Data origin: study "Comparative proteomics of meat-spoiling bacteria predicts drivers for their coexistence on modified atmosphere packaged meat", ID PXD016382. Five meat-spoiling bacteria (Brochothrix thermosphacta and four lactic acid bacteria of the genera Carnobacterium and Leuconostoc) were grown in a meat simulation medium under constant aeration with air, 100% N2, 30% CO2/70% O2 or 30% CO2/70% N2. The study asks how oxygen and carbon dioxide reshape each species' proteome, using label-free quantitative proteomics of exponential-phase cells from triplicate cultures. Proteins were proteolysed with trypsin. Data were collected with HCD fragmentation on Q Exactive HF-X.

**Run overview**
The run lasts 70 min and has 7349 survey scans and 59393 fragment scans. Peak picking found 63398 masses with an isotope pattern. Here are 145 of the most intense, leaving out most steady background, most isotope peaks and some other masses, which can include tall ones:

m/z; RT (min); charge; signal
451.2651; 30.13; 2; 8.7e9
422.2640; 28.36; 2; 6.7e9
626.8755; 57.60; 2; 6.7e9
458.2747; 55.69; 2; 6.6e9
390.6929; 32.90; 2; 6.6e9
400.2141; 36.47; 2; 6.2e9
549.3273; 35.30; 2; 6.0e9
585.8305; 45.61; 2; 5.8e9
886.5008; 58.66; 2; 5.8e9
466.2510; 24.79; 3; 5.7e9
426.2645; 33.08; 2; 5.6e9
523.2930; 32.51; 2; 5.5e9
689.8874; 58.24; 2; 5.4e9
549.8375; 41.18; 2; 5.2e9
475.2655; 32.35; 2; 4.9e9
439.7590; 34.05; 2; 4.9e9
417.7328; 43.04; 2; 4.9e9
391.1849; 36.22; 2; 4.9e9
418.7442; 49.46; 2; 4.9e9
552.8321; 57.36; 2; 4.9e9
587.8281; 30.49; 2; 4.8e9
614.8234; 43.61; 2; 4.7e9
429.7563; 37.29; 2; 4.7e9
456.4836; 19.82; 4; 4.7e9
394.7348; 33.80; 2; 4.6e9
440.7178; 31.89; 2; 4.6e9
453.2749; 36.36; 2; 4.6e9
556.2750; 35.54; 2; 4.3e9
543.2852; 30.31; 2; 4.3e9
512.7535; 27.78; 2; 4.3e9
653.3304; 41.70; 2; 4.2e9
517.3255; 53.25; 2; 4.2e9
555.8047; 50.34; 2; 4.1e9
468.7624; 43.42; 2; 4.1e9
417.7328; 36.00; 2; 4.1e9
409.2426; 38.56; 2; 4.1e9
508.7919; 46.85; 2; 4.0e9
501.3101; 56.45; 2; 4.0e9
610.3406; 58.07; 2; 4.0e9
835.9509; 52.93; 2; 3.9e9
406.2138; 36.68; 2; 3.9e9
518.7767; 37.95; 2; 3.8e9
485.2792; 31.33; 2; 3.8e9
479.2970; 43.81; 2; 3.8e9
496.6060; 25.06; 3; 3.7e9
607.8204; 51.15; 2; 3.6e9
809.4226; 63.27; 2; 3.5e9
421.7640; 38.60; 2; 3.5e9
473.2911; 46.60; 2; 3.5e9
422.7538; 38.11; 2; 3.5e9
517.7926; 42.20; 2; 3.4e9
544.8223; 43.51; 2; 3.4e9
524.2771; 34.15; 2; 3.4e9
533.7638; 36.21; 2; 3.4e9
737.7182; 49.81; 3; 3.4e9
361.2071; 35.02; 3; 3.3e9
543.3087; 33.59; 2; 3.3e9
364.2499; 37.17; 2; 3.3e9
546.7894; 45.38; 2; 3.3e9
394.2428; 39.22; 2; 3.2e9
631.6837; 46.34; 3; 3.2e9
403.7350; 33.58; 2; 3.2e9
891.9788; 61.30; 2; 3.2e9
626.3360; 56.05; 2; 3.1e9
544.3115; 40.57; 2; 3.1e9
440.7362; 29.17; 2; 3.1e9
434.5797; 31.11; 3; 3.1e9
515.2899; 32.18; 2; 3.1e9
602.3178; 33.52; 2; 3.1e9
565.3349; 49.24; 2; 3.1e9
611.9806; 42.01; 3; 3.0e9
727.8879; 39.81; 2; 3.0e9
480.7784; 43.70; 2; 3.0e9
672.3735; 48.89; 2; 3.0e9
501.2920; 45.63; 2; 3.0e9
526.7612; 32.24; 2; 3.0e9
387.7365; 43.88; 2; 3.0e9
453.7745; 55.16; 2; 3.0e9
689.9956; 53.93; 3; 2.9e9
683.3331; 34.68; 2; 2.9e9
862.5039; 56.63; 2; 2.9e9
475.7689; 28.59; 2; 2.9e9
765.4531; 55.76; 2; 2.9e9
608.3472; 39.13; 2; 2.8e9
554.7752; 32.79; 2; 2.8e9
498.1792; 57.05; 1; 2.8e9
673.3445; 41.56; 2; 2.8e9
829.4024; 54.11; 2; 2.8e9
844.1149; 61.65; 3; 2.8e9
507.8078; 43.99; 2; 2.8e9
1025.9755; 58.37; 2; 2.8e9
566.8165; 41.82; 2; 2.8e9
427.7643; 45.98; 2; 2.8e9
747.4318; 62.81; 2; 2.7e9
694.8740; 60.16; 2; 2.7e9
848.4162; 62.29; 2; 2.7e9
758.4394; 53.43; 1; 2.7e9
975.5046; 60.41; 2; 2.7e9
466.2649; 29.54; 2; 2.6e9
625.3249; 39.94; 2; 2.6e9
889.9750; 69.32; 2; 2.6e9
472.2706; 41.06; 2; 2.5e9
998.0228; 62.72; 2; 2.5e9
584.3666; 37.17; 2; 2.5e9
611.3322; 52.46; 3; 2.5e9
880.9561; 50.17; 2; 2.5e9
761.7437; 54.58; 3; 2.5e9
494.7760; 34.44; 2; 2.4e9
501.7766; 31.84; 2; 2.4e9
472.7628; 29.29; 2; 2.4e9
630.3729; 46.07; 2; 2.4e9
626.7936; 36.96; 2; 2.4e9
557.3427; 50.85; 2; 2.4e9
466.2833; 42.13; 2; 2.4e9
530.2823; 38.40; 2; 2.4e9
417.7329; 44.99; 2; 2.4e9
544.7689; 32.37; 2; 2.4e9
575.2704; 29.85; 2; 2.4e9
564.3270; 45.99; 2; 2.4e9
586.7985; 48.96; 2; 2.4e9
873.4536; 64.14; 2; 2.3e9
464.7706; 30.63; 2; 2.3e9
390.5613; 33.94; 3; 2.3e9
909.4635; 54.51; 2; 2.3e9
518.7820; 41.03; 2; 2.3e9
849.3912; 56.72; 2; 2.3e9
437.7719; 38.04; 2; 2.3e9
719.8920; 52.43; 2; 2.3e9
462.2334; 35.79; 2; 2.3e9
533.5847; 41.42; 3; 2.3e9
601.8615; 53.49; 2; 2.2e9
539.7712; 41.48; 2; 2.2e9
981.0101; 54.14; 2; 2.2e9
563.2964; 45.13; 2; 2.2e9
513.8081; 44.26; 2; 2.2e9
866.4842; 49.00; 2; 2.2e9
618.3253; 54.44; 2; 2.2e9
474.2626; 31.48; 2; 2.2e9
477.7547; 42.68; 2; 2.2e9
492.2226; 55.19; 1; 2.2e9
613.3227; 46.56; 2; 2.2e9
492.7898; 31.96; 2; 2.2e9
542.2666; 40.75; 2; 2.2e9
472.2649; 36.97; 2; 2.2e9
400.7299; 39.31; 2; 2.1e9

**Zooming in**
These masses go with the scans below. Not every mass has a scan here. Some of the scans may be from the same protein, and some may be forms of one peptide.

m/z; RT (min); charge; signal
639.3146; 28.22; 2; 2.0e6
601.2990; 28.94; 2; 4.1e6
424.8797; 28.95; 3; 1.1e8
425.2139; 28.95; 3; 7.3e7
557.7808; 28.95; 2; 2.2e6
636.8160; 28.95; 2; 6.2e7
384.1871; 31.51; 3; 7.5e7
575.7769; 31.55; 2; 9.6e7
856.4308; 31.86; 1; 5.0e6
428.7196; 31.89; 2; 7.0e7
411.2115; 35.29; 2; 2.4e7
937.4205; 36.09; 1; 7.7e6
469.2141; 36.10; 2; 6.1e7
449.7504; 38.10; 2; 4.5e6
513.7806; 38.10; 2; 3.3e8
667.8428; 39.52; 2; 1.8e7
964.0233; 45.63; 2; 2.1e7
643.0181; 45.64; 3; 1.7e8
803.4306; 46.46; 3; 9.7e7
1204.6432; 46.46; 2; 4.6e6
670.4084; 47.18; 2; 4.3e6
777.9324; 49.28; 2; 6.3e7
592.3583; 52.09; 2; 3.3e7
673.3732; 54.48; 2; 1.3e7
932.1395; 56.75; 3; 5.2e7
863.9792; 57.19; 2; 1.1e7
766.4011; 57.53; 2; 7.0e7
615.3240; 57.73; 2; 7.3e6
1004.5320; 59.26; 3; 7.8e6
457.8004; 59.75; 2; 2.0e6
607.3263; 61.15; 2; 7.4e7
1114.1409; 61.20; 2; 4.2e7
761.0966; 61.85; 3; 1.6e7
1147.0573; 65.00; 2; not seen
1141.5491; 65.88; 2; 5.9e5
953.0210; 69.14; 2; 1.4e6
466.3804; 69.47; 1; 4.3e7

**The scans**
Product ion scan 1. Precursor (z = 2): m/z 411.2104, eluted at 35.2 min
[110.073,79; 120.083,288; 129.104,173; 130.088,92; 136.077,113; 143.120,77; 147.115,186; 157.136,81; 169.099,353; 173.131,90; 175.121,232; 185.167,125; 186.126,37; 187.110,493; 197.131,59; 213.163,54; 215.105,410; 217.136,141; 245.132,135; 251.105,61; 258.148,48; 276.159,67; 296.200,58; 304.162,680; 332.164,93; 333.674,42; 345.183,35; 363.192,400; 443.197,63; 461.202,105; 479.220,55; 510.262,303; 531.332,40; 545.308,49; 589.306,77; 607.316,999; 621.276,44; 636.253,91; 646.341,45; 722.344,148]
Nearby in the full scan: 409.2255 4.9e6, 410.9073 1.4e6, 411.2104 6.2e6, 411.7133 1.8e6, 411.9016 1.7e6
Fragment matches: 147.115 = y1 +K, 276.159 = y2 +E, 363.192 = y3 +S, 510.262 = y4 +F, 607.316 = y5 +P, 304.162 = y5^2+, 722.344 = y6 +D, 215.105 = b2 +VD, 129.104 = y1-H2O, 130.088 = y1-NH3, 258.148 = y2-H2O, 345.183 = y3-H2O, 589.306 = y5-H2O, 187.110 = a2, 217.136 = internal PF-CO, 245.132 = internal PF, 332.164 = internal PFS, 120.083 = Imm-F
Sequence: VDPFSEK
P(correct): 0.99
Source protein: Polysaccharide biosynthesis protein (KIJ12_08310, A0A9Q3SZW6)

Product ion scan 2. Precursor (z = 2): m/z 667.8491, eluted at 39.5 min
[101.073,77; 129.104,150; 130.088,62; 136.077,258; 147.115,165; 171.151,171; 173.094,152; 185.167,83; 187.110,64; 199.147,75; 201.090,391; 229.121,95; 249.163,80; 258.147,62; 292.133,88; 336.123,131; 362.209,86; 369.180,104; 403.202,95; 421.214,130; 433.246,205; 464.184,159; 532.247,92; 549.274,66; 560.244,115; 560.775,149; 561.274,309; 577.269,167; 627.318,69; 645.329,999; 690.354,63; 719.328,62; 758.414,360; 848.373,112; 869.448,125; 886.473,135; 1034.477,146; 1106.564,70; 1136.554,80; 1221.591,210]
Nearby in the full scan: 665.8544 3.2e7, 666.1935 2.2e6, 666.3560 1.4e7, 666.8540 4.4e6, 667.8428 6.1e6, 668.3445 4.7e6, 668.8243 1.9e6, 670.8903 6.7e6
Fragment matches: 147.115 = y1 +K, 362.209 = y3 +SQ, 433.246 = y4 +A, 645.329 = y6 +PD, 758.414 = y7 +L, 886.473 = y8 +Q, 1106.564 = y10 +GY, 1221.591 = y11 +N(deam), 229.121 = b2 +IN(deam), 577.269 = b5 +GYQ, 690.354 = b6 +L, 129.104 = y1-H2O, 130.088 = y1-NH3, 627.318 = y6-H2O, 869.448 = y8-NH3, 560.244 = b5-NH3, 258.147 = a3, 549.274 = a5, 292.133 = internal YQ, 336.123 = internal N(deam)GY, 464.184 = internal N(deam)GYQ, 101.073 = Imm-Q, 136.077 = Imm-Y
Sequence: IN(deam)GYQLPDASQK
P(correct): 0.90
Source protein: Acetolactate synthase, catabolic (C122C_1352, A0ABP2BAJ9)

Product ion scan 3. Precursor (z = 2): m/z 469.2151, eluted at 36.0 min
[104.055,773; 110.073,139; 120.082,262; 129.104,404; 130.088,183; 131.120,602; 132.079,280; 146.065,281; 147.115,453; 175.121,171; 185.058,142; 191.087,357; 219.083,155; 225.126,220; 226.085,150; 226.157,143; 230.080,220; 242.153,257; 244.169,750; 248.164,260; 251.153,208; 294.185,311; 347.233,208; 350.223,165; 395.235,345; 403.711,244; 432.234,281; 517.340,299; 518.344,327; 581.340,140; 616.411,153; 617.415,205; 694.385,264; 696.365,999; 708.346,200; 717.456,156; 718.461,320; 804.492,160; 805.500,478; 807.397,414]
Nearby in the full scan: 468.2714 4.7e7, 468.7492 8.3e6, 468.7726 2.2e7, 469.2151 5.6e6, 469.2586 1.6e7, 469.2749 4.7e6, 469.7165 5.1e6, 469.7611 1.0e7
Fragment matches: 147.115 = y1 +K, 244.169 = y2 +P, 432.234 = y4 +GM, 708.346 = y6 +FE, 230.080 = b2 +DN, 129.104 = y1-H2O, 130.088 = y1-NH3, 226.157 = y2-H2O, 104.055 = Imm-M, 120.082 = Imm-F
Sequence: DNFEGMPK
P(correct): 0.98
Source protein: Cell shape-determining protein MreB (mreB, A0A9Q3XS86)

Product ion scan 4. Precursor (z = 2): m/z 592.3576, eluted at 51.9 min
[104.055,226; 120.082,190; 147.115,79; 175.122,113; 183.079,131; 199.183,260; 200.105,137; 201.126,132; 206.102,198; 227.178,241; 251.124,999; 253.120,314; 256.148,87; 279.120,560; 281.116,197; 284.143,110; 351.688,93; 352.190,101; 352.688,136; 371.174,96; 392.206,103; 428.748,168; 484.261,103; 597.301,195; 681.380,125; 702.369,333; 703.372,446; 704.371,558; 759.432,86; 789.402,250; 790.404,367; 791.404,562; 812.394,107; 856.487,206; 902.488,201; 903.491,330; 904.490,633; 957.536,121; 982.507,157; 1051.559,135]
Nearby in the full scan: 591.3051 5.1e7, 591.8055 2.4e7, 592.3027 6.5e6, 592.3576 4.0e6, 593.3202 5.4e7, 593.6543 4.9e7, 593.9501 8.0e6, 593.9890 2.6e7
Fragment matches: 147.115 = y1 +K, 759.432 = y7, 856.487 = y8 +P, 428.748 = y8^2+, 957.536 = y9 +T, 227.178 = b2 +LL, 199.183 = a2
Sequence: LLTPDEIAAIK
P(correct): 0.90
Source protein: Polysaccharide biosynthesis protein (KIJ12_08310, A0A9Q3SZW6)
Another precursor seems to contribute: MFLSPEVAMR [z=2] - 175.122 = y1, 279.120 = b2, 392.206 = b3, 702.369 = y6, 789.402 = y7, 902.488 = y8

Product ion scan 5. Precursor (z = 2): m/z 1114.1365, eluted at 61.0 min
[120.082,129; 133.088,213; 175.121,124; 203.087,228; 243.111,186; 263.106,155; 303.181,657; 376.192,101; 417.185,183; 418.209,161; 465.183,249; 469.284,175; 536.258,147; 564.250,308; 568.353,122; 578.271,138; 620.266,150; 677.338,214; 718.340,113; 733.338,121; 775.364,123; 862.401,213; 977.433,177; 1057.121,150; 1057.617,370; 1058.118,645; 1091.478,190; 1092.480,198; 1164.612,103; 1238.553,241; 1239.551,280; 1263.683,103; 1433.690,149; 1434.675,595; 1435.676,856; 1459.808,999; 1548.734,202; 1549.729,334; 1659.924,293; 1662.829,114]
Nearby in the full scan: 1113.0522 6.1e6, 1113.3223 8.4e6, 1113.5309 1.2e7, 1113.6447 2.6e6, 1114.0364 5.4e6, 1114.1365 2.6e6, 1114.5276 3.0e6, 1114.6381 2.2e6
Fragment matches: 175.121 = y1 +R, 1164.612 = y11, 1263.683 = y12 +V, 1459.808 = y14 +PV, 1659.924 = y16 +SL, 469.284 = b4, 568.353 = b5 +V, 120.082 = Imm-F
Sequence: LLNQVSLPVVETFQGAGVISR
P(correct): 0.90
Source protein: Acetolactate synthase, catabolic (C122C_1352, A0ABP2BAJ9)
Another precursor seems to contribute: MAVDFLNPVFNNELSDDQR [z=2] - 203.087 = b2, 303.181 = y2, 417.185 = b4, 418.209 = y3, 620.266 = y5, 677.338 = b6, 862.401 = y7, 1433.690 = y12

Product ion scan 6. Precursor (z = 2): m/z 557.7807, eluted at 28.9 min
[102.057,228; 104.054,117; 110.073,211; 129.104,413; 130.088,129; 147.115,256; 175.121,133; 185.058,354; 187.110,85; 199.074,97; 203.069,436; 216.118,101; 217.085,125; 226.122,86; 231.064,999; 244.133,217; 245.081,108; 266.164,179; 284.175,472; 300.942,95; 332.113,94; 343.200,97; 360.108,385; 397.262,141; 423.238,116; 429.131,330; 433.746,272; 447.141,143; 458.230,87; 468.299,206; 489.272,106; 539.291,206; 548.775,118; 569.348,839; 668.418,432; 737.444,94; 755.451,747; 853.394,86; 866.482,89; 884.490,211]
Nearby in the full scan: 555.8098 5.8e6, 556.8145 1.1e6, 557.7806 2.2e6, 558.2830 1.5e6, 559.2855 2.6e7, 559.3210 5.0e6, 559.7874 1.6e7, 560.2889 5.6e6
Fragment matches: 147.115 = y1 +K, 284.175 = y2 +H, 397.262 = y3 +L, 468.299 = y4 +A, 569.348 = y5 +T, 668.418 = y6 +V, 755.451 = y7 +S, 884.490 = y8 +E, 231.064 = b2 +DD, 360.108 = b3 +E, 447.141 = b4 +S, 129.104 = y1-H2O, 130.088 = y1-NH3, 266.164 = y2-H2O, 737.444 = y7-H2O, 866.482 = y8-H2O, 433.746 = y8-H2O^2+, 429.131 = b4-H2O, 203.069 = a2, 332.113 = a3, 548.775 = precursor-H2O^2+, 187.110 = internal SV, 199.074 = internal ES-H2O, 217.085 = internal ES, 245.081 = internal DE, 423.238 = internal TALH, 102.057 = Imm-E, 110.073 = Imm-H
Sequence: DDESVTALHK
P(correct): 0.99
Source protein: Acetolactate synthase, catabolic (C122C_1352, A0ABP2BAJ9)

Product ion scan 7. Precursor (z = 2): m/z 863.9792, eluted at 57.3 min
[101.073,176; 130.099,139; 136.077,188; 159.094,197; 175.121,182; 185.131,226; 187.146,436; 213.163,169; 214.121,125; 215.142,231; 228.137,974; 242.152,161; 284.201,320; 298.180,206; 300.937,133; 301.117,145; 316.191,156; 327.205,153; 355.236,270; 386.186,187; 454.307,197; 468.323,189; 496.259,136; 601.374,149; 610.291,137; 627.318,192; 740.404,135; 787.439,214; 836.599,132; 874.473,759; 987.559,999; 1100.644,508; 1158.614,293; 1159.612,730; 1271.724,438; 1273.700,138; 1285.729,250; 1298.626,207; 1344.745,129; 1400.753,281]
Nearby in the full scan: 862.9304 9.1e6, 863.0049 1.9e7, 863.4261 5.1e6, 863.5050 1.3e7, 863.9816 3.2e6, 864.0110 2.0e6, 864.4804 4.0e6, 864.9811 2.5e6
Fragment matches: 175.121 = y1 +R, 601.374 = y5, 787.439 = y7 +AD, 874.473 = y8 +S, 987.559 = y9 +L, 1100.644 = y10 +I, 1285.729 = y12 +GQ, 1400.753 = y13 +D, 228.137 = b2 +IN, 327.205 = b3 +V, 627.318 = b6 +DGQ, 740.404 = b7 +I, 610.291 = b6-NH3, 185.131 = internal LA, 214.121 = internal NV, 242.152 = internal QI, 301.117 = internal DGQ, 355.236 = internal QIL, 101.073 = Imm-Q
Sequence: INVDGQILSADEILAR
P(correct): 0.99
Source protein: Polysaccharide biosynthesis protein (KIJ12_08310, A0A9Q3SZW6)

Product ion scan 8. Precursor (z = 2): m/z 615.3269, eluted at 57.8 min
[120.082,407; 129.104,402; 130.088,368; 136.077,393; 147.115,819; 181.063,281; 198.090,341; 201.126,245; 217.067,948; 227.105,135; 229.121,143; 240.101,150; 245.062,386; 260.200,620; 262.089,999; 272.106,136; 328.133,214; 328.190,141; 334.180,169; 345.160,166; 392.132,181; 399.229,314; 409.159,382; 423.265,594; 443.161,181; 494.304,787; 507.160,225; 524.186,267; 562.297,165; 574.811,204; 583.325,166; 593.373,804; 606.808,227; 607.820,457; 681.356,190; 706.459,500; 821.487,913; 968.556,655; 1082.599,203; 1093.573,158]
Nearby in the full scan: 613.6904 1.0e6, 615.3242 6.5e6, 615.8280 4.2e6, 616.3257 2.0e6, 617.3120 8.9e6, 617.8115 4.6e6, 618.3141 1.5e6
Fragment matches: 147.115 = y1 +K, 260.200 = y2 +L, 423.265 = y3 +Y, 494.304 = y4 +A, 593.373 = y5 +V, 706.459 = y6 +I, 821.487 = y7 +D, 968.556 = y8 +F, 1082.599 = y9 +N, 262.089 = b2 +M(ox)N, 409.159 = b3 +F, 524.186 = b4 +D, 129.104 = y1-H2O, 130.088 = y1-NH3, 198.090 = b2-CH4SO, 245.062 = b2-NH3, 345.160 = b3-CH4SO, 392.132 = b3-NH3, 507.160 = b4-NH3, 583.325 = precursor-CH4SO^2+, 606.808 = precursor-NH3^2+, 201.126 = internal DI-CO, 229.121 = internal DI, 328.190 = internal DIV, 334.180 = internal VAY, 399.229 = internal DIVA, 120.082 = Imm-F, 136.077 = Imm-Y
Sequence: M(ox)NFDIVAYLK
P(correct): 0.90
Source protein: Cell shape-determining protein MreB (mreB, A0A9Q3XS86)

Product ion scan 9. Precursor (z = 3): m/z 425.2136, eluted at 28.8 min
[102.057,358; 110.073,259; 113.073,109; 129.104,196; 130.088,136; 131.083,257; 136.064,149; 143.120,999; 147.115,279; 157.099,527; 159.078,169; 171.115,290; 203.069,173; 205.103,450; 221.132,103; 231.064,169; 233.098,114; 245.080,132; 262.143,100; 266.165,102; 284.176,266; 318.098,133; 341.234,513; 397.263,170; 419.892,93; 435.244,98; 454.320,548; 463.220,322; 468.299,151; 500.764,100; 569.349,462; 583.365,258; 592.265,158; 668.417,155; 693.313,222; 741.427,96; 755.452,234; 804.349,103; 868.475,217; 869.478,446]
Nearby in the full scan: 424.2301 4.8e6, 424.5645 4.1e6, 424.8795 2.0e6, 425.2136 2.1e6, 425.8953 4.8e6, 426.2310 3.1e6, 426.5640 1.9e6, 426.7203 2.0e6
Fragment matches: 147.115 = y1 +K, 284.176 = y2 +H, 397.263 = y3 +L, 468.299 = y4 +A, 569.349 = y5 +T, 668.417 = y6 +V, 755.452 = y7 +S, 159.078 = b2 +AS, 129.104 = y1-H2O, 130.088 = y1-NH3, 266.165 = y2-H2O, 131.083 = a2, 318.098 = internal SDD, 102.057 = Imm-E, 110.073 = Imm-H
Sequence: ASDDESVTALHK selected as M+1
P(correct): 0.99
Source protein: Acetolactate synthase, catabolic (C122C_1352, A0ABP2BAJ9)

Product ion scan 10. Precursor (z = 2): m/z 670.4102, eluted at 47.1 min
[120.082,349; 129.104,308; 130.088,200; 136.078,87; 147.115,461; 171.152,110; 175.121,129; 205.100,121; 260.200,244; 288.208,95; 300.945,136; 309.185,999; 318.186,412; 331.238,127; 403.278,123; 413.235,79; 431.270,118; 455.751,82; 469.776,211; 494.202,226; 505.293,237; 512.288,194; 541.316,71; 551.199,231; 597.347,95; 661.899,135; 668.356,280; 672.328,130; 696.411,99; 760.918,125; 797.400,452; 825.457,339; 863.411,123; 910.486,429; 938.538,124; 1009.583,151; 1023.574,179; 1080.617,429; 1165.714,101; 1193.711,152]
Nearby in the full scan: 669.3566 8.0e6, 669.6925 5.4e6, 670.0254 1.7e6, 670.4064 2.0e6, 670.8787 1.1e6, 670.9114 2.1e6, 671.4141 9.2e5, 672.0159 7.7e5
Fragment matches: 147.115 = y1 +K, 260.200 = y2 +I, 331.238 = y3 +A, 696.411 = b6, 825.457 = b7 +E, 413.235 = b7^2+, 938.538 = b8 +I, 469.776 = b8^2+, 1009.583 = b9 +A, 505.293 = b9^2+, 1080.617 = b10 +A, 1193.711 = b11 +I, 129.104 = y1-H2O, 130.088 = y1-NH3, 1165.714 = a11, 661.899 = precursor-NH3^2+
Sequence: RLLTPDEIAAIK
P(correct): 0.99
Source protein: Polysaccharide biosynthesis protein (KIJ12_08310, A0A9Q3SZW6)
Another precursor seems to contribute: FGLLIEHENIR [z=2] - 175.121 = y1, 205.100 = b2, 288.208 = y2, 318.186 = b3, 431.270 = b4, 668.356 = y5, 797.400 = y6, 910.486 = y7, 1023.574 = y8

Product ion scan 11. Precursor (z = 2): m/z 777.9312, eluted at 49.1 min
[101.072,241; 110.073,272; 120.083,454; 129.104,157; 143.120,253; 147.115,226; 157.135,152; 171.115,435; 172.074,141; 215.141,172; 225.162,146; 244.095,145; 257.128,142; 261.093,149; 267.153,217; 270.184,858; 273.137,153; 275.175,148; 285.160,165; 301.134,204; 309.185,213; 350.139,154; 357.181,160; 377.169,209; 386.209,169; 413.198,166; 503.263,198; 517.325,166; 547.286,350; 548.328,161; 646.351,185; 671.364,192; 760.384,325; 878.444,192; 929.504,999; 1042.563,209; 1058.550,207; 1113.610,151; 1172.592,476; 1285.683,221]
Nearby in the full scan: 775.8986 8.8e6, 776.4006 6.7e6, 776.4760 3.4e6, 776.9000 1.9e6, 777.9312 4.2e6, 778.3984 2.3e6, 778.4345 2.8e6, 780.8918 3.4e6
Fragment matches: 147.115 = y1 +K, 377.169 = y3 +DD, 646.351 = y6 +VAV, 929.504 = y9 +PSV, 1058.550 = y10 +E, 1172.592 = y11 +N, 1285.683 = y12 +L, 171.115 = b2 +GI, 270.184 = b3 +V, 129.104 = y1-H2O, 143.120 = a2, 244.095 = internal NE, 357.181 = internal LNE
Sequence: GIVLNEPSVVAVDDK
P(correct): 0.99
Source protein: Cell shape-determining protein MreB (mreB, A0A9Q3XS86)

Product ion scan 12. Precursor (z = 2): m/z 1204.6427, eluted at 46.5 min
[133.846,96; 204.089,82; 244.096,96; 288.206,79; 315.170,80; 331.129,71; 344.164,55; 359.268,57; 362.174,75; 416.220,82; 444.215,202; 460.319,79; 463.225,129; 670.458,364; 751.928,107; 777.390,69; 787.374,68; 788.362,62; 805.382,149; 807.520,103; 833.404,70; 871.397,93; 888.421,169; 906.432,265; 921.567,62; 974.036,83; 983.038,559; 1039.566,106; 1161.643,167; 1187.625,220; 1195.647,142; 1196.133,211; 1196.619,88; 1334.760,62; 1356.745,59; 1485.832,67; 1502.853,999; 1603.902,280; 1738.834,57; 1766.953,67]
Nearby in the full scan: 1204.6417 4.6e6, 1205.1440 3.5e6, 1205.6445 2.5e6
Fragment matches: 359.268 = y3 +VIK, 460.319 = y4 +T, 670.458 = y6 +PL, 807.520 = y7 +H, 921.567 = y8 +N, 1334.760 = y12, 1502.853 = y14 +PA, 751.928 = y14^2+, 1603.902 = y15 +T, 1766.953 = y16 +Y, 983.038 = y18^2+ +PT, 315.170 = b3 +LSN, 444.215 = b4 +E, 805.382 = b7 +PTY, 906.432 = b8 +T, 1738.834 = b16, 1485.832 = y14-NH3, 974.036 = y18-H2O^2+, 787.374 = b7-H2O, 788.362 = b7-NH3, 888.421 = b8-H2O, 416.220 = a4, 777.390 = a7, 1195.647 = precursor-H2O^2+, 1196.133 = precursor-NH3^2+, 244.096 = internal NE, 331.129 = internal SNE, 344.164 = internal PTY-H2O, 362.174 = internal PTY, 463.225 = internal PTYT
Sequence: LSNEPTYTPAEGNLNHPLTVIK
P(correct): 0.99
Source protein: Acetolactate synthase, catabolic (C122C_1352, A0ABP2BAJ9)

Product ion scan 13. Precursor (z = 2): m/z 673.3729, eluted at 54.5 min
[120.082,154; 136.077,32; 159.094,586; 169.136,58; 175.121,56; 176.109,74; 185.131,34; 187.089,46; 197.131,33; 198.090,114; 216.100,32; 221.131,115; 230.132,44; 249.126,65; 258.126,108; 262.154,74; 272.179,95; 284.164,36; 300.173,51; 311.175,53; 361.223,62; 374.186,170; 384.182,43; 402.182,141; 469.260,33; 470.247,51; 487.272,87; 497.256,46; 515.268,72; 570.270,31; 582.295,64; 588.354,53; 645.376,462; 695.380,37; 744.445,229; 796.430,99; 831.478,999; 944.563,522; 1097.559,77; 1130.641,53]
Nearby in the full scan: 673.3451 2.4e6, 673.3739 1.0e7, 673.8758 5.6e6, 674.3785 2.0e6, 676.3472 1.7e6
Fragment matches: 175.121 = y1 +R, 262.154 = y2 +S, 361.223 = y3 +V, 588.354 = y5 +NI, 645.376 = y6 +G, 744.445 = y7 +V, 831.478 = y8 +S, 944.563 = y9 +L, 1130.641 = y10 +W, 216.100 = b3 +GSA, 402.182 = b4 +W, 515.268 = b5 +L, 198.090 = b3-H2O, 497.256 = b5-H2O, 374.186 = a4, 487.272 = a5, 230.132 = internal AW-CO, 258.126 = internal AW, 272.179 = internal WL-CO, 300.173 = internal WL, 159.094 = Imm-W
Sequence: GSAWLSVGNIVSR
P(correct): 0.99
Source protein: Polysaccharide biosynthesis protein (KIJ12_08310, A0A9Q3SZW6)

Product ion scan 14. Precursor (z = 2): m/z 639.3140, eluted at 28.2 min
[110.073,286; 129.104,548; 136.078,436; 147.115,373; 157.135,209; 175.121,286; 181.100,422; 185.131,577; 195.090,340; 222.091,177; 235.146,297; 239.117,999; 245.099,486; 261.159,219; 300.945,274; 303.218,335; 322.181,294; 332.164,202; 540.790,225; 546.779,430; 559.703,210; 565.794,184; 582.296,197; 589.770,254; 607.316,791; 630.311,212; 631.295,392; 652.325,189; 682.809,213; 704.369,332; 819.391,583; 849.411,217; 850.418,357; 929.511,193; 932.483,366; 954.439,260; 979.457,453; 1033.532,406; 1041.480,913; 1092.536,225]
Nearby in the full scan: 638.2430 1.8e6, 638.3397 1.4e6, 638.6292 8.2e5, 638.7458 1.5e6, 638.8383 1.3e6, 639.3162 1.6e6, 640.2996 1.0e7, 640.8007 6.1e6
Fragment matches: 147.115 = y1 +K, 704.369 = y6, 819.391 = y7 +D, 932.483 = y8 +L, 1033.532 = y9 +T, 565.794 = y10^2+ +P, 245.099 = b2 +M(ox)P, 129.104 = y1-H2O, 181.100 = b2-CH4SO, 607.316 = precursor-CH4SO^2+, 630.311 = precursor-H2O^2+
Sequence: M(ox)PTLDTEQQAK
P(correct): 0.99
Source protein: Polysaccharide biosynthesis protein (KIJ12_08310, A0A9Q3SZW6)

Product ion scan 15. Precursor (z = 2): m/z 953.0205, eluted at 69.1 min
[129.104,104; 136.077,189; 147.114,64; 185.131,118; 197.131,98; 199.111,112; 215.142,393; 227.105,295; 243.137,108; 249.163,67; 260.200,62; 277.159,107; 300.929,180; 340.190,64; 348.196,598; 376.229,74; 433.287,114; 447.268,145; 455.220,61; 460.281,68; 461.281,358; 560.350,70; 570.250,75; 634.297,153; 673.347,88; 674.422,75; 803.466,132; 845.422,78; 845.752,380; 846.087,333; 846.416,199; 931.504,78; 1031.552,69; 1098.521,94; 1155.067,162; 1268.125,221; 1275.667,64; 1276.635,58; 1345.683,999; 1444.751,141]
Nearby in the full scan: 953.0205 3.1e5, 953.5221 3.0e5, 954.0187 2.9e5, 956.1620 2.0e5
Fragment matches: 634.297 = y6, 931.504 = y9 +ALL, 1345.683 = y12 +PWM, 673.347 = y12^2+, 1444.751 = y13 +V, 185.131 = b2 +AI, 348.196 = b3 +Y, 461.281 = b4 +I, 560.350 = b5 +V, 433.287 = a4, 197.131 = internal VP, 249.163 = internal IY-CO, 277.159 = internal IY, 376.229 = internal YIV, 136.077 = Imm-Y
Sequence: AIYIVPWMALLGSNSNR
P(correct): 0.90
Source protein: Polysaccharide biosynthesis protein (KIJ12_08310, A0A9Q3SZW6)

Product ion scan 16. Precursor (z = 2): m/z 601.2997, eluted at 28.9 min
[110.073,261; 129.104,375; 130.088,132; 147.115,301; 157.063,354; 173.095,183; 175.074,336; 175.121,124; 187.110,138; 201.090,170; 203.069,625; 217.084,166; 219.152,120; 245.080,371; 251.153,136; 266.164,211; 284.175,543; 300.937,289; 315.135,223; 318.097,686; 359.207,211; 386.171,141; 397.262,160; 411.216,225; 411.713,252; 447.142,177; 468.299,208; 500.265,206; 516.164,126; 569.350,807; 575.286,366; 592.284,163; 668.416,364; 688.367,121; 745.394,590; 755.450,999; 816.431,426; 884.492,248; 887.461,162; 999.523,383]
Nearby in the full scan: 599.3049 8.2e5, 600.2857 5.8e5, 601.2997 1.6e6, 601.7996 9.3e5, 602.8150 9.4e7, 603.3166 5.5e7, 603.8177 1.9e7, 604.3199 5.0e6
Relative to scan 6, the neutral mass is about 87.04 Da heavier. The two peak together, so the shorter may have broken off the longer in the ion source. Shared peaks include that scan's y1, y2, y3, y4, y5, y6, y7 and y8. Moved by the same mass: that scan's b2 to 318.097 (b3 here), b3 to 447.142 (b4 here).
Fragment matches: 147.115 = y1 +K, 284.175 = y2 +H, 397.262 = y3 +L, 468.299 = y4 +A, 569.350 = y5 +T, 668.416 = y6 +V, 755.450 = y7 +S, 884.492 = y8 +E, 999.523 = y9 +D, 500.265 = y9^2+, 203.069 = b2 +SD, 318.097 = b3 +D, 447.142 = b4 +E, 129.104 = y1-H2O, 130.088 = y1-NH3, 266.164 = y2-H2O, 516.164 = b5-H2O, 175.074 = a2, 173.095 = internal TA, 187.110 = internal SV, 217.084 = internal ES, 245.080 = internal DE, 251.153 = internal LH, 110.073 = Imm-H
Sequence: SDDESVTALHK
P(correct): 0.99
Source protein: Acetolactate synthase, catabolic (C122C_1352, A0ABP2BAJ9)

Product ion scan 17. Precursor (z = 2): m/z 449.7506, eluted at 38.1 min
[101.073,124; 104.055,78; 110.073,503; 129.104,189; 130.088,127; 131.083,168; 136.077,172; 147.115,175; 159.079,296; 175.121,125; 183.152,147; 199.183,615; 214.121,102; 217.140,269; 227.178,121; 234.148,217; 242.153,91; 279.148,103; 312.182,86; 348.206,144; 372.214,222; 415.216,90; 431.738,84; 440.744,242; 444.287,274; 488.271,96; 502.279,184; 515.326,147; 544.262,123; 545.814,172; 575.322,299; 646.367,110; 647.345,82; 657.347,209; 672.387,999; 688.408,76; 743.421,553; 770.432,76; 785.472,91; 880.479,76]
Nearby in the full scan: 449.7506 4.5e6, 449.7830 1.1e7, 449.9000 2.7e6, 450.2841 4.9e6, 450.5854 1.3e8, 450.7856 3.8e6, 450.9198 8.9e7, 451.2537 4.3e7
Fragment matches: 147.115 = y1 +K, 415.216 = y3 +HM, 544.262 = y4 +E, 657.347 = y5 +L, 770.432 = y6 +L, 242.153 = b3 +GAL, 129.104 = y1-H2O, 130.088 = y1-NH3, 101.073 = a2, 440.744 = precursor-H2O^2+, 104.055 = Imm-M, 110.073 = Imm-H
Sequence: GALLEHMK
P(correct): 0.90
Source protein: Cell shape-determining protein MreB (mreB, A0A9Q3XS86)

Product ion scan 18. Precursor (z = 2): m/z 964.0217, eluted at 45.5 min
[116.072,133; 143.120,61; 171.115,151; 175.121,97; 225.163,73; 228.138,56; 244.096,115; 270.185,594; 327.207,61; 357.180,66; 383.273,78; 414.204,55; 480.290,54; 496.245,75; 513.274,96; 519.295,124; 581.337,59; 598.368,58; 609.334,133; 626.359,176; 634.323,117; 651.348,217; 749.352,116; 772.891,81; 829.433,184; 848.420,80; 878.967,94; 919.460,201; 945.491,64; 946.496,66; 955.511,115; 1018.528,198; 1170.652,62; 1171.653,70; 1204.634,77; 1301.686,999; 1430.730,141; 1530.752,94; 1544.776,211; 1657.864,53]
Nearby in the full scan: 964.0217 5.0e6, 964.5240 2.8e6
Relative to scan 11, this peptide measures about 372.18 Da heavier. Recurring here: that scan's b2 and b3. Moved by the same mass: scan 11's y1 to 519.295 (y4 here), y3 to 749.352 (y6 here), y6 to 1018.528 (y9 here), y9 to 1301.686 (y12 here), y10 to 1430.730 (y13 here).
Fragment matches: 175.121 = y1 +R, 519.295 = y4 +KTD, 634.323 = y5 +D, 749.352 = y6 +D, 848.420 = y7 +V, 919.460 = y8 +A, 1018.528 = y9 +V, 1204.634 = y11 +SV, 1301.686 = y12 +P, 651.348 = y12^2+, 1430.730 = y13 +E, 1544.776 = y14 +N, 772.891 = y14^2+, 1657.864 = y15 +L, 829.433 = y15^2+, 878.967 = y16^2+ +V, 171.115 = b2 +GI, 270.185 = b3 +V, 383.273 = b4 +L, 626.359 = b6 +NE, 480.290 = b5-NH3, 609.334 = b6-NH3, 143.120 = a2, 955.511 = precursor-NH3^2+, 228.138 = internal LN, 244.096 = internal NE, 327.207 = internal VLN, 357.180 = internal LNE
Sequence: GIVLNEPSVVAVDDKTDR
P(correct): 0.99
Source protein: Cell shape-determining protein MreB (mreB, A0A9Q3XS86)

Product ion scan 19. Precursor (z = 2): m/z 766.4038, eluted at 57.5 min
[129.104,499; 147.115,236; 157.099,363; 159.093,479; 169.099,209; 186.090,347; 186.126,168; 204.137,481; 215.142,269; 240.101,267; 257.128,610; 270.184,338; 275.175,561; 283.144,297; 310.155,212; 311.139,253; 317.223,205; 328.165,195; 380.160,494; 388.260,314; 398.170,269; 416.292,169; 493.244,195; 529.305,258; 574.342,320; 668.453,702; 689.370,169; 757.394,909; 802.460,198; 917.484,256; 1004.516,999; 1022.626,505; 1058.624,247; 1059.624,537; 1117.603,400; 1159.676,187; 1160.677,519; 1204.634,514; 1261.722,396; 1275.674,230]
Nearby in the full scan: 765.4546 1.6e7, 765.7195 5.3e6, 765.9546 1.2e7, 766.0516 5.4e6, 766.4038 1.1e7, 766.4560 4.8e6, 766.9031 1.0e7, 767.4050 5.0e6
Fragment matches: 147.115 = y1 +K, 204.137 = y2 +G, 275.175 = y3 +A, 388.260 = y4 +L, 574.342 = y5 +W, 689.370 = y6 +D, 802.460 = y7 +L, 917.484 = y8 +D, 1004.516 = y9 +S, 1117.603 = y10 +L, 1204.634 = y11 +S, 1275.674 = y12 +A, 186.090 = b2 +QG, 257.128 = b3 +A, 328.165 = b4 +A, 129.104 = y1-H2O, 186.126 = y2-H2O, 240.101 = b3-NH3, 310.155 = b4-H2O, 311.139 = b4-NH3, 398.170 = b5-NH3, 757.394 = precursor-H2O^2+, 159.093 = Imm-W
Sequence: QGAASLSDLDWLAGK
P(correct): 0.99
Source protein: Acetolactate synthase, catabolic (C122C_1352, A0ABP2BAJ9)
Another precursor seems to contribute: GVLTTGTEIEIVGLK [z=2] - 157.099 = b2, 270.184 = b3, 317.223 = y3, 416.292 = y4, 529.305 = b6, 1058.624 = y10, 1159.676 = y11

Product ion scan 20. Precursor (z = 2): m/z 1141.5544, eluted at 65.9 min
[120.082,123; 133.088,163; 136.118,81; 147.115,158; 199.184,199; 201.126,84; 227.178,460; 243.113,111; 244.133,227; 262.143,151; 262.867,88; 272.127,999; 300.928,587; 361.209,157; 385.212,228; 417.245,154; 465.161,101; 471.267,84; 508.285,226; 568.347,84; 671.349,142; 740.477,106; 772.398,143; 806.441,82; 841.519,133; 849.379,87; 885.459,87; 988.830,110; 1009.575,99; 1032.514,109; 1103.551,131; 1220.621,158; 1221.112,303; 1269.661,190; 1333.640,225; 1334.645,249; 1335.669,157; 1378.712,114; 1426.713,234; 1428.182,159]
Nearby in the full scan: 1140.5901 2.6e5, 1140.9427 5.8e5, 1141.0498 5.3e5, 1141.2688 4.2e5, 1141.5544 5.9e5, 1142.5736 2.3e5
Fragment matches: 147.115 = y1 +K, 262.143 = y2 +D, 361.209 = y3 +V, 508.285 = y4 +F, 671.349 = y5 +Y, 772.398 = y6 +T, 885.459 = y7 +L, 1032.514 = y8 +M(ox), 1103.551 = y9 +A, 1333.640 = y11 +TE, 272.127 = b3 +DGV, 385.212 = b4 +I, 849.379 = b8, 244.133 = a3, 201.126 = internal IS, 120.082 = Imm-F, 1334.645 = y11 iso1
Sequence: DGVISDFDVTEAM(ox)LTYFVDK selected as M+1
P(correct): 0.99
Source protein: Cell shape-determining protein MreB (mreB, A0A9Q3XS86)

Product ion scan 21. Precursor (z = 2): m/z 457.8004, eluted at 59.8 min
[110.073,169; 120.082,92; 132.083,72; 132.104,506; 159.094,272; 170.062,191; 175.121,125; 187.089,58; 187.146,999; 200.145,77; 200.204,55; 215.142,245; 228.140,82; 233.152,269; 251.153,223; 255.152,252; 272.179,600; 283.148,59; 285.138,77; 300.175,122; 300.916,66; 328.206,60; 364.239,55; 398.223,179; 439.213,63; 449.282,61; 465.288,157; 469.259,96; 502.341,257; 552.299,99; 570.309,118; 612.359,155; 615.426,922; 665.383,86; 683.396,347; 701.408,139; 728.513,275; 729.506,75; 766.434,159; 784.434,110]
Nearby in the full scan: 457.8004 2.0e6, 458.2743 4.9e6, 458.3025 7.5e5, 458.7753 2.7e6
Fragment matches: nothing assigned
Sequence: no confident match

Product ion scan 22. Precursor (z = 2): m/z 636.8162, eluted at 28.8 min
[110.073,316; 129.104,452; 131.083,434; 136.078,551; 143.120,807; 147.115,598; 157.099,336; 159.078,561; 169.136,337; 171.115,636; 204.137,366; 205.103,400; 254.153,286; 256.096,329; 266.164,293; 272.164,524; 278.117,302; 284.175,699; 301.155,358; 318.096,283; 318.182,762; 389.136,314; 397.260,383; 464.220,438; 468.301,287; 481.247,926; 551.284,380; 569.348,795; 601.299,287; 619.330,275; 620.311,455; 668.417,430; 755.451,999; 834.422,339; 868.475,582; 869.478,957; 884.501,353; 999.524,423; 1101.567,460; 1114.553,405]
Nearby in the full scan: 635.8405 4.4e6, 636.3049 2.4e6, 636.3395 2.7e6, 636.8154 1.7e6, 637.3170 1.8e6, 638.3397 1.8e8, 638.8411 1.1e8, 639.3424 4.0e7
Relative to scan 16, this peptide measures about 71.03 Da heavier. The two peak together, so the shorter may have broken off the longer in the ion source. Shared peaks include scan 16's y2, y3, y4, y5, y6, y7, y8 and y9. Shifted by that mass: scan 16's b3 to 389.136 (b4 here).
Fragment matches: 147.115 = y1 +K, 284.175 = y2 +H, 397.260 = y3 +L, 468.301 = y4 +A, 569.348 = y5 +T, 668.417 = y6 +V, 755.451 = y7 +S, 884.501 = y8 +E, 999.524 = y9 +D, 1114.553 = y10 +D, 601.299 = y11^2+ +S, 159.078 = b2 +AS, 389.136 = b4 +DD, 129.104 = y1-H2O, 266.164 = y2-H2O, 256.096 = b3-H2O, 131.083 = a2, 254.153 = internal VTA-H2O, 272.164 = internal VTA, 318.096 = internal SDD, 110.073 = Imm-H
Sequence: ASDDESVTALHK
P(correct): 0.99
Source protein: Acetolactate synthase, catabolic (C122C_1352, A0ABP2BAJ9)

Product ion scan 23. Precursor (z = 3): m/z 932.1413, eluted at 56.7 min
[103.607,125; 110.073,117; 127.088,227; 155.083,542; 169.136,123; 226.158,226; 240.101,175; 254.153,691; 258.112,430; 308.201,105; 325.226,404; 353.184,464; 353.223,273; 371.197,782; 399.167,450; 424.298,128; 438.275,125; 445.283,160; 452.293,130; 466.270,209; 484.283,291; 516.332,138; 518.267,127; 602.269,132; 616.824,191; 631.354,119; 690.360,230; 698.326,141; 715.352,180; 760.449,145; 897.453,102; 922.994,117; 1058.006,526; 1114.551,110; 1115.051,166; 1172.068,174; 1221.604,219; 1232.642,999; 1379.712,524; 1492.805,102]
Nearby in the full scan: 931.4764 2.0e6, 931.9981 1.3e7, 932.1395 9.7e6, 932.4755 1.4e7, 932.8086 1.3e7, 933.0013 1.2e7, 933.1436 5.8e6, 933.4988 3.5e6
Fragment matches: 399.167 = y4, 897.453 = y9, 1058.006 = y19^2+, 1114.551 = y20^2+ +I, 1172.068 = y21^2+ +D, 1221.604 = y22^2+ +V, 155.083 = b2 +GP, 254.153 = b3 +V, 353.223 = b4 +V, 452.293 = b5 +V, 127.088 = a2, 226.158 = a3, 325.226 = a4, 424.298 = a5, 110.073 = Imm-H, 1115.051 = y20^2+ iso1
Sequence: GPVVVDIPVDYSHNYELGSQLIHGEG
P(correct): 0.90
Source protein: Acetolactate synthase, catabolic (C122C_1352, A0ABP2BAJ9)

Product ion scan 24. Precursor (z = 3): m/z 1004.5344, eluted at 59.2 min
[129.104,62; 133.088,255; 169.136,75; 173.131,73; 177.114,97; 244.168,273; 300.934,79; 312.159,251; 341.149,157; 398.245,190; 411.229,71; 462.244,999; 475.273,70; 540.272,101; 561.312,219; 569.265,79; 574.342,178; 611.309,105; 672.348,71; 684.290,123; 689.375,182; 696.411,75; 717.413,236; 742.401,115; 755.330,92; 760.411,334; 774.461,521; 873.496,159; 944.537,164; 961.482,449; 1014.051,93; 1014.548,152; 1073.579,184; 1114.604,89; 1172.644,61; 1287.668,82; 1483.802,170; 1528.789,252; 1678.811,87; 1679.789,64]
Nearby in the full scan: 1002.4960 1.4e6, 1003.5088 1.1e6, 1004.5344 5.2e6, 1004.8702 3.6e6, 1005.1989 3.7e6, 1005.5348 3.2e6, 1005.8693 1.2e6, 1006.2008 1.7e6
Fragment matches: 462.244 = y4, 561.312 = y5 +V, 689.375 = y6 +Q, 760.411 = y7 +A, 873.496 = y8 +L, 944.537 = y9 +A, 1073.579 = y10 +E, 1172.644 = y11 +V, 1287.668 = y12 +D, 1483.802 = y14 +PV, 742.401 = y14^2+, 475.273 = b5, 574.342 = b6 +V, 774.461 = b8 +SL, 1114.604 = b11 +PQD, 1528.789 = b15, 129.104 = y1-H2O, 398.245 = y4-CH4SO, 672.348 = y6-NH3, 696.411 = y7-CH4SO, 312.159 = internal PVD, 341.149 = internal PQD, 411.229 = internal PVDV, 540.272 = internal PVDVE, 569.265 = internal PQDID, 611.309 = internal PVDVEA, 684.290 = internal PQDIDD
Sequence: KGAAFVSLPQDIDDAPVDVEALAQVPM(ox)AK
P(correct): 0.75
Could also be: another sequence or form (confidence 0.25)
Source protein: Acetolactate synthase, catabolic (C122C_1352, A0ABP2BAJ9), if the peptide is right

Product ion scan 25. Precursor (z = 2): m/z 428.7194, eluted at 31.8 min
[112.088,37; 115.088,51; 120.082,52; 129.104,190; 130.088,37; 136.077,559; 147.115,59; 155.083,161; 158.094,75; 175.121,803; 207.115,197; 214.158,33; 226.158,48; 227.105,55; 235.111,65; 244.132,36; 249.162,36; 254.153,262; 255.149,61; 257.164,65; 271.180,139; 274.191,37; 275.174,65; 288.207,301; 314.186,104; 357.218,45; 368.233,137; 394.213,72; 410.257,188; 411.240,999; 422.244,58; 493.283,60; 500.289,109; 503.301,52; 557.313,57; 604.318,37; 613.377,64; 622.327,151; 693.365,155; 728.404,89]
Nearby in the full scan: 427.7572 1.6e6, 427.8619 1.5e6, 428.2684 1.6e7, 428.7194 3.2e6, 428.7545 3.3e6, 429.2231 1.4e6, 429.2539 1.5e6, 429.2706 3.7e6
Fragment matches: 147.115 = y1 +K, 275.174 = y3 +GA, 422.244 = y4 +F, 493.283 = y5 +A, 622.327 = y6 +E, 693.365 = y7 +A, 235.111 = b2 +YA, 129.104 = y1-H2O, 130.088 = y1-NH3, 257.164 = y3-H2O, 604.318 = y6-H2O, 207.115 = a2, 120.082 = Imm-F, 136.077 = Imm-Y
Sequence: YAEAFGAK
P(correct): 0.99
Source protein: Acetolactate synthase, catabolic (C122C_1352, A0ABP2BAJ9)
Another precursor seems to contribute: KDIPDLR [z=2] - 175.121 = y1, 244.132 = b2, 288.207 = y2, 357.218 = b3, 500.289 = y4, 613.377 = y5, 728.404 = y6

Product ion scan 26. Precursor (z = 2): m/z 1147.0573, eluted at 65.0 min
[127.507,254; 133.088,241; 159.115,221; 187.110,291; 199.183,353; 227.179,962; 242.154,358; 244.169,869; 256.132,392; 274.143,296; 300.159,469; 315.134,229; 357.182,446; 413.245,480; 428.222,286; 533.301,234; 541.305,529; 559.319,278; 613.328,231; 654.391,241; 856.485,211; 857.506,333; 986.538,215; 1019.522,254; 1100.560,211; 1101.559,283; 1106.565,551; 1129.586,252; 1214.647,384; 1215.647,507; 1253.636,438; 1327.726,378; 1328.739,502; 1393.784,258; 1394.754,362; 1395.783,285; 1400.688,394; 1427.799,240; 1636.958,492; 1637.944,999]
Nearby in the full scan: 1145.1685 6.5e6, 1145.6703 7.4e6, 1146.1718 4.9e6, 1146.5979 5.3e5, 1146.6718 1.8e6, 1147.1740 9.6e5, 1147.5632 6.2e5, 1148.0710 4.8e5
Fragment matches: 1019.522 = y9, 1106.565 = y10 +S, 1253.636 = y11 +F, 1400.688 = y12 +F, 187.110 = b2 +SV, 274.143 = b3 +S, 256.132 = b3-H2O, 159.115 = a2
Sequence: SVSVSGDGGFFFSAMELETAVR
P(correct): 0.90
Source protein: Acetolactate synthase, catabolic (C122C_1352, A0ABP2BAJ9)

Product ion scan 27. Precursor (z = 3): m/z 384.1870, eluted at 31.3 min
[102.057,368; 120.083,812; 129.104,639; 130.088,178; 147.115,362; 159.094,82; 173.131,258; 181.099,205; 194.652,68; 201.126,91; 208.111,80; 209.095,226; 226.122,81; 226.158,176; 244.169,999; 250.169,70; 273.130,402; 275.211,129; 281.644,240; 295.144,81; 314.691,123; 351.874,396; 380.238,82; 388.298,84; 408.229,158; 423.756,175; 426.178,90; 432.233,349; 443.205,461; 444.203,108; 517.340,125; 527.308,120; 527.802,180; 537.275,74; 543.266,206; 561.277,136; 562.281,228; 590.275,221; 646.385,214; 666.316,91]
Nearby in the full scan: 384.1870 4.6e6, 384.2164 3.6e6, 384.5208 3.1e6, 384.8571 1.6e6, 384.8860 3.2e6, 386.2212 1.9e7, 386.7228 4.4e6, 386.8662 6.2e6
Against scan 3, this peptide measures about 213.12 Da heavier. The peaks in common include that scan's y1, y2 and y4. Moved by the same mass: that scan's b2 to 443.205 (b4 here).
Fragment matches: 147.115 = y1 +K, 244.169 = y2 +P, 432.233 = y4 +GM, 561.277 = y5 +E, 443.205 = b4, 590.275 = b5 +F, 129.104 = y1-H2O, 130.088 = y1-NH3, 226.158 = y2-H2O, 543.266 = y5-H2O, 426.178 = b4-NH3, 562.281 = a5, 102.057 = Imm-E, 120.083 = Imm-F
Sequence: GRDNFEGMPK
P(correct): 0.99
Source protein: Cell shape-determining protein MreB (mreB, A0A9Q3XS86)

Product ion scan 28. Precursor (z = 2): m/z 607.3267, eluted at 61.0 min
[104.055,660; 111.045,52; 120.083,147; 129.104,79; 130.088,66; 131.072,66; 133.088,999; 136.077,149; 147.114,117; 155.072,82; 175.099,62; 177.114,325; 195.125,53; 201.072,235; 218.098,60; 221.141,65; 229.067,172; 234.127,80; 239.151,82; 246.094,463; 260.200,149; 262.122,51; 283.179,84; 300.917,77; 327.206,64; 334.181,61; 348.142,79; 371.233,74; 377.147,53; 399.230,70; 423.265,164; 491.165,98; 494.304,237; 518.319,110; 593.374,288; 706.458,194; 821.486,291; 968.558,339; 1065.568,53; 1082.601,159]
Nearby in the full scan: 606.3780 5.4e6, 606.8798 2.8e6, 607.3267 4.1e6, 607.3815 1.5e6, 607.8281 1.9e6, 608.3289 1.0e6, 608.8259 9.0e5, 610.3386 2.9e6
Relative to scan 8, the neutral mass is about 16.00 Da lighter. The peaks in common include that scan's y2, y3, y4, y5, y6, y7, y8 and y9. Moved by the same mass: scan 8's b2 to 246.094.
Fragment matches: 147.114 = y1 +K, 260.200 = y2 +L, 423.265 = y3 +Y, 494.304 = y4 +A, 593.374 = y5 +V, 706.458 = y6 +I, 821.486 = y7 +D, 968.558 = y8 +F, 1082.601 = y9 +N, 246.094 = b2 +MN, 129.104 = y1-H2O, 130.088 = y1-NH3, 1065.568 = y9-NH3, 229.067 = b2-NH3, 491.165 = b4-NH3, 218.098 = a2, 234.127 = internal NF-CO, 262.122 = internal NF, 334.181 = internal VAY, 377.147 = internal NFD, 399.230 = internal DIVA, 104.055 = Imm-M, 120.083 = Imm-F, 136.077 = Imm-Y
Sequence: MNFDIVAYLK
P(correct): 0.99
Source protein: Cell shape-determining protein MreB (mreB, A0A9Q3XS86)

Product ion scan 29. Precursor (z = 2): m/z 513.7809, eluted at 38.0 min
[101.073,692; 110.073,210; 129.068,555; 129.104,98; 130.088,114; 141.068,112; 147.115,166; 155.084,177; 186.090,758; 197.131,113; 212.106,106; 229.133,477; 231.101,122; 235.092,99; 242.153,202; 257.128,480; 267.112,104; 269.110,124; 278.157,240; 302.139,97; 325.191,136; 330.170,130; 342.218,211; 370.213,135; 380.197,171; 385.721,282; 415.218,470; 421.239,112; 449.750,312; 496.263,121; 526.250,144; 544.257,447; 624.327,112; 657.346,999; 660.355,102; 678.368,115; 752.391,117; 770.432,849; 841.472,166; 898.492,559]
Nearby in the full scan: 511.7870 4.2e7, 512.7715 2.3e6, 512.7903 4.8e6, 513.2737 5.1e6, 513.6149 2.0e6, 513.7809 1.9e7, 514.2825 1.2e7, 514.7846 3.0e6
Relative to scan 17, the neutral mass is about 128.06 Da heavier. The two peak together, so the shorter may have broken off the longer in the ion source. The peaks in common include scan 17's y1, y3, y4, y5 and y6. Moved by the same mass: scan 17's b3 to 370.213 (b5 here).
Fragment matches: 147.115 = y1 +K, 278.157 = y2 +M, 415.218 = y3 +H, 544.257 = y4 +E, 657.346 = y5 +L, 770.432 = y6 +L, 385.721 = y6^2+, 841.472 = y7 +A, 421.239 = y7^2+, 898.492 = y8 +G, 449.750 = y8^2+, 129.068 = b2 +GA, 186.090 = b3 +G, 257.128 = b4 +A, 370.213 = b5 +L, 129.104 = y1-H2O, 130.088 = y1-NH3, 526.250 = y4-H2O, 101.073 = a2, 229.133 = a4, 342.218 = a5, 242.153 = internal GAL, 267.112 = internal EH, 269.110 = internal HM, 380.197 = internal LEH, 110.073 = Imm-H
Sequence: GAGALLEHMK
P(correct): 0.99
Source protein: Cell shape-determining protein MreB (mreB, A0A9Q3XS86)

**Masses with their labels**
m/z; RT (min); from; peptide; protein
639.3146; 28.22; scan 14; M(ox)PTLDTEQQAK; Polysaccharide biosynthesis protein (A0A9Q3SZW6)
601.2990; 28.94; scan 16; SDDESVTALHK; Acetolactate synthase, catabolic (A0ABP2BAJ9)
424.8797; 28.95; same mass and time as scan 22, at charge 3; ASDDESVTALHK; Acetolactate synthase, catabolic (A0ABP2BAJ9)
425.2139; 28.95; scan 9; ASDDESVTALHK selected as M+1; Acetolactate synthase, catabolic (A0ABP2BAJ9)
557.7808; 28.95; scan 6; DDESVTALHK; Acetolactate synthase, catabolic (A0ABP2BAJ9)
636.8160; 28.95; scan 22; ASDDESVTALHK; Acetolactate synthase, catabolic (A0ABP2BAJ9)
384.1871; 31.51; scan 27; GRDNFEGMPK; mreB
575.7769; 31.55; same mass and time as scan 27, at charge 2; GRDNFEGMPK; mreB
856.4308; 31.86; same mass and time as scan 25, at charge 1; YAEAFGAK; Acetolactate synthase, catabolic (A0ABP2BAJ9)
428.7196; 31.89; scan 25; YAEAFGAK; Acetolactate synthase, catabolic (A0ABP2BAJ9)
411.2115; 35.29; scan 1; VDPFSEK; Polysaccharide biosynthesis protein (A0A9Q3SZW6)
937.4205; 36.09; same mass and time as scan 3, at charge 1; DNFEGMPK; mreB
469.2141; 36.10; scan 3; DNFEGMPK; mreB
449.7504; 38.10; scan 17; GALLEHMK; mreB
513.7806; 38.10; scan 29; GAGALLEHMK; mreB
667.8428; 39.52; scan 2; IN(deam)GYQLPDASQK; Acetolactate synthase, catabolic (A0ABP2BAJ9)
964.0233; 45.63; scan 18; GIVLNEPSVVAVDDKTDR; mreB
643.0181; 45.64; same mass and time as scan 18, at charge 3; GIVLNEPSVVAVDDKTDR; mreB
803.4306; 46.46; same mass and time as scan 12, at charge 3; LSNEPTYTPAEGNLNHPLTVIK; Acetolactate synthase, catabolic (A0ABP2BAJ9)
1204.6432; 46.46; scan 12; LSNEPTYTPAEGNLNHPLTVIK; Acetolactate synthase, catabolic (A0ABP2BAJ9)
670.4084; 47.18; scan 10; RLLTPDEIAAIK; Polysaccharide biosynthesis protein (A0A9Q3SZW6)
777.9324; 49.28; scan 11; GIVLNEPSVVAVDDK; mreB
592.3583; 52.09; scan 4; LLTPDEIAAIK; Polysaccharide biosynthesis protein (A0A9Q3SZW6)
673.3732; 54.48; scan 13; GSAWLSVGNIVSR; Polysaccharide biosynthesis protein (A0A9Q3SZW6)
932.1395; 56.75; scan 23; GPVVVDIPVDYSHNYELGSQLIHGEG; Acetolactate synthase, catabolic (A0ABP2BAJ9)
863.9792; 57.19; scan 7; INVDGQILSADEILAR; Polysaccharide biosynthesis protein (A0A9Q3SZW6)
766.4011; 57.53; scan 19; QGAASLSDLDWLAGK; Acetolactate synthase, catabolic (A0ABP2BAJ9)
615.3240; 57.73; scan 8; M(ox)NFDIVAYLK; mreB
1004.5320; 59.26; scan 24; KGAAFVSLPQDIDDAPVDVEALAQVPM(ox)AK (uncertain); Acetolactate synthase, catabolic (A0ABP2BAJ9), if the peptide is right
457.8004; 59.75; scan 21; unassigned; -
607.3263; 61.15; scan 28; MNFDIVAYLK; mreB
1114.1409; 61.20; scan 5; LLNQVSLPVVETFQGAGVISR; Acetolactate synthase, catabolic (A0ABP2BAJ9)
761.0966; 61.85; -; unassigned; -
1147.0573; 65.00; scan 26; SVSVSGDGGFFFSAMELETAVR; Acetolactate synthase, catabolic (A0ABP2BAJ9)
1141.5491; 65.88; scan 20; DGVISDFDVTEAM(ox)LTYFVDK selected as M+1; mreB
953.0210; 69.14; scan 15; AIYIVPWMALLGSNSNR; Polysaccharide biosynthesis protein (A0A9Q3SZW6)
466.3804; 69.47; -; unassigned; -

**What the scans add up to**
- Scans 1, 4, 7, 10, 13, 14 and 15: 7 peptides of Polysaccharide biosynthesis protein (KIJ12_08310, A0A9Q3SZW6). These scans cover residues 20-35, 55-66, 89-106, 116-128 and 132-148 of its 645 residues.
- Scans 2, 5, 6, 9, 12, 16, 19, 22, 23, 25 and 26: 10 peptides of Acetolactate synthase, catabolic (C122C_1352, A0ABP2BAJ9). These scans cover residues 188-202, 217-249, 336-347, 358-379, 442-463, 507-514 and 536-561 of its 561 residues. Scan 24 may belong here too.
- Scans 3, 8, 11, 17, 18, 20, 27, 28 and 29: 8 peptides of Cell shape-determining protein MreB (mreB, A0A9Q3XS86). These scans cover residues 22-39, 66-85, 181-190, 225-234 and 315-324 of its 330 residues.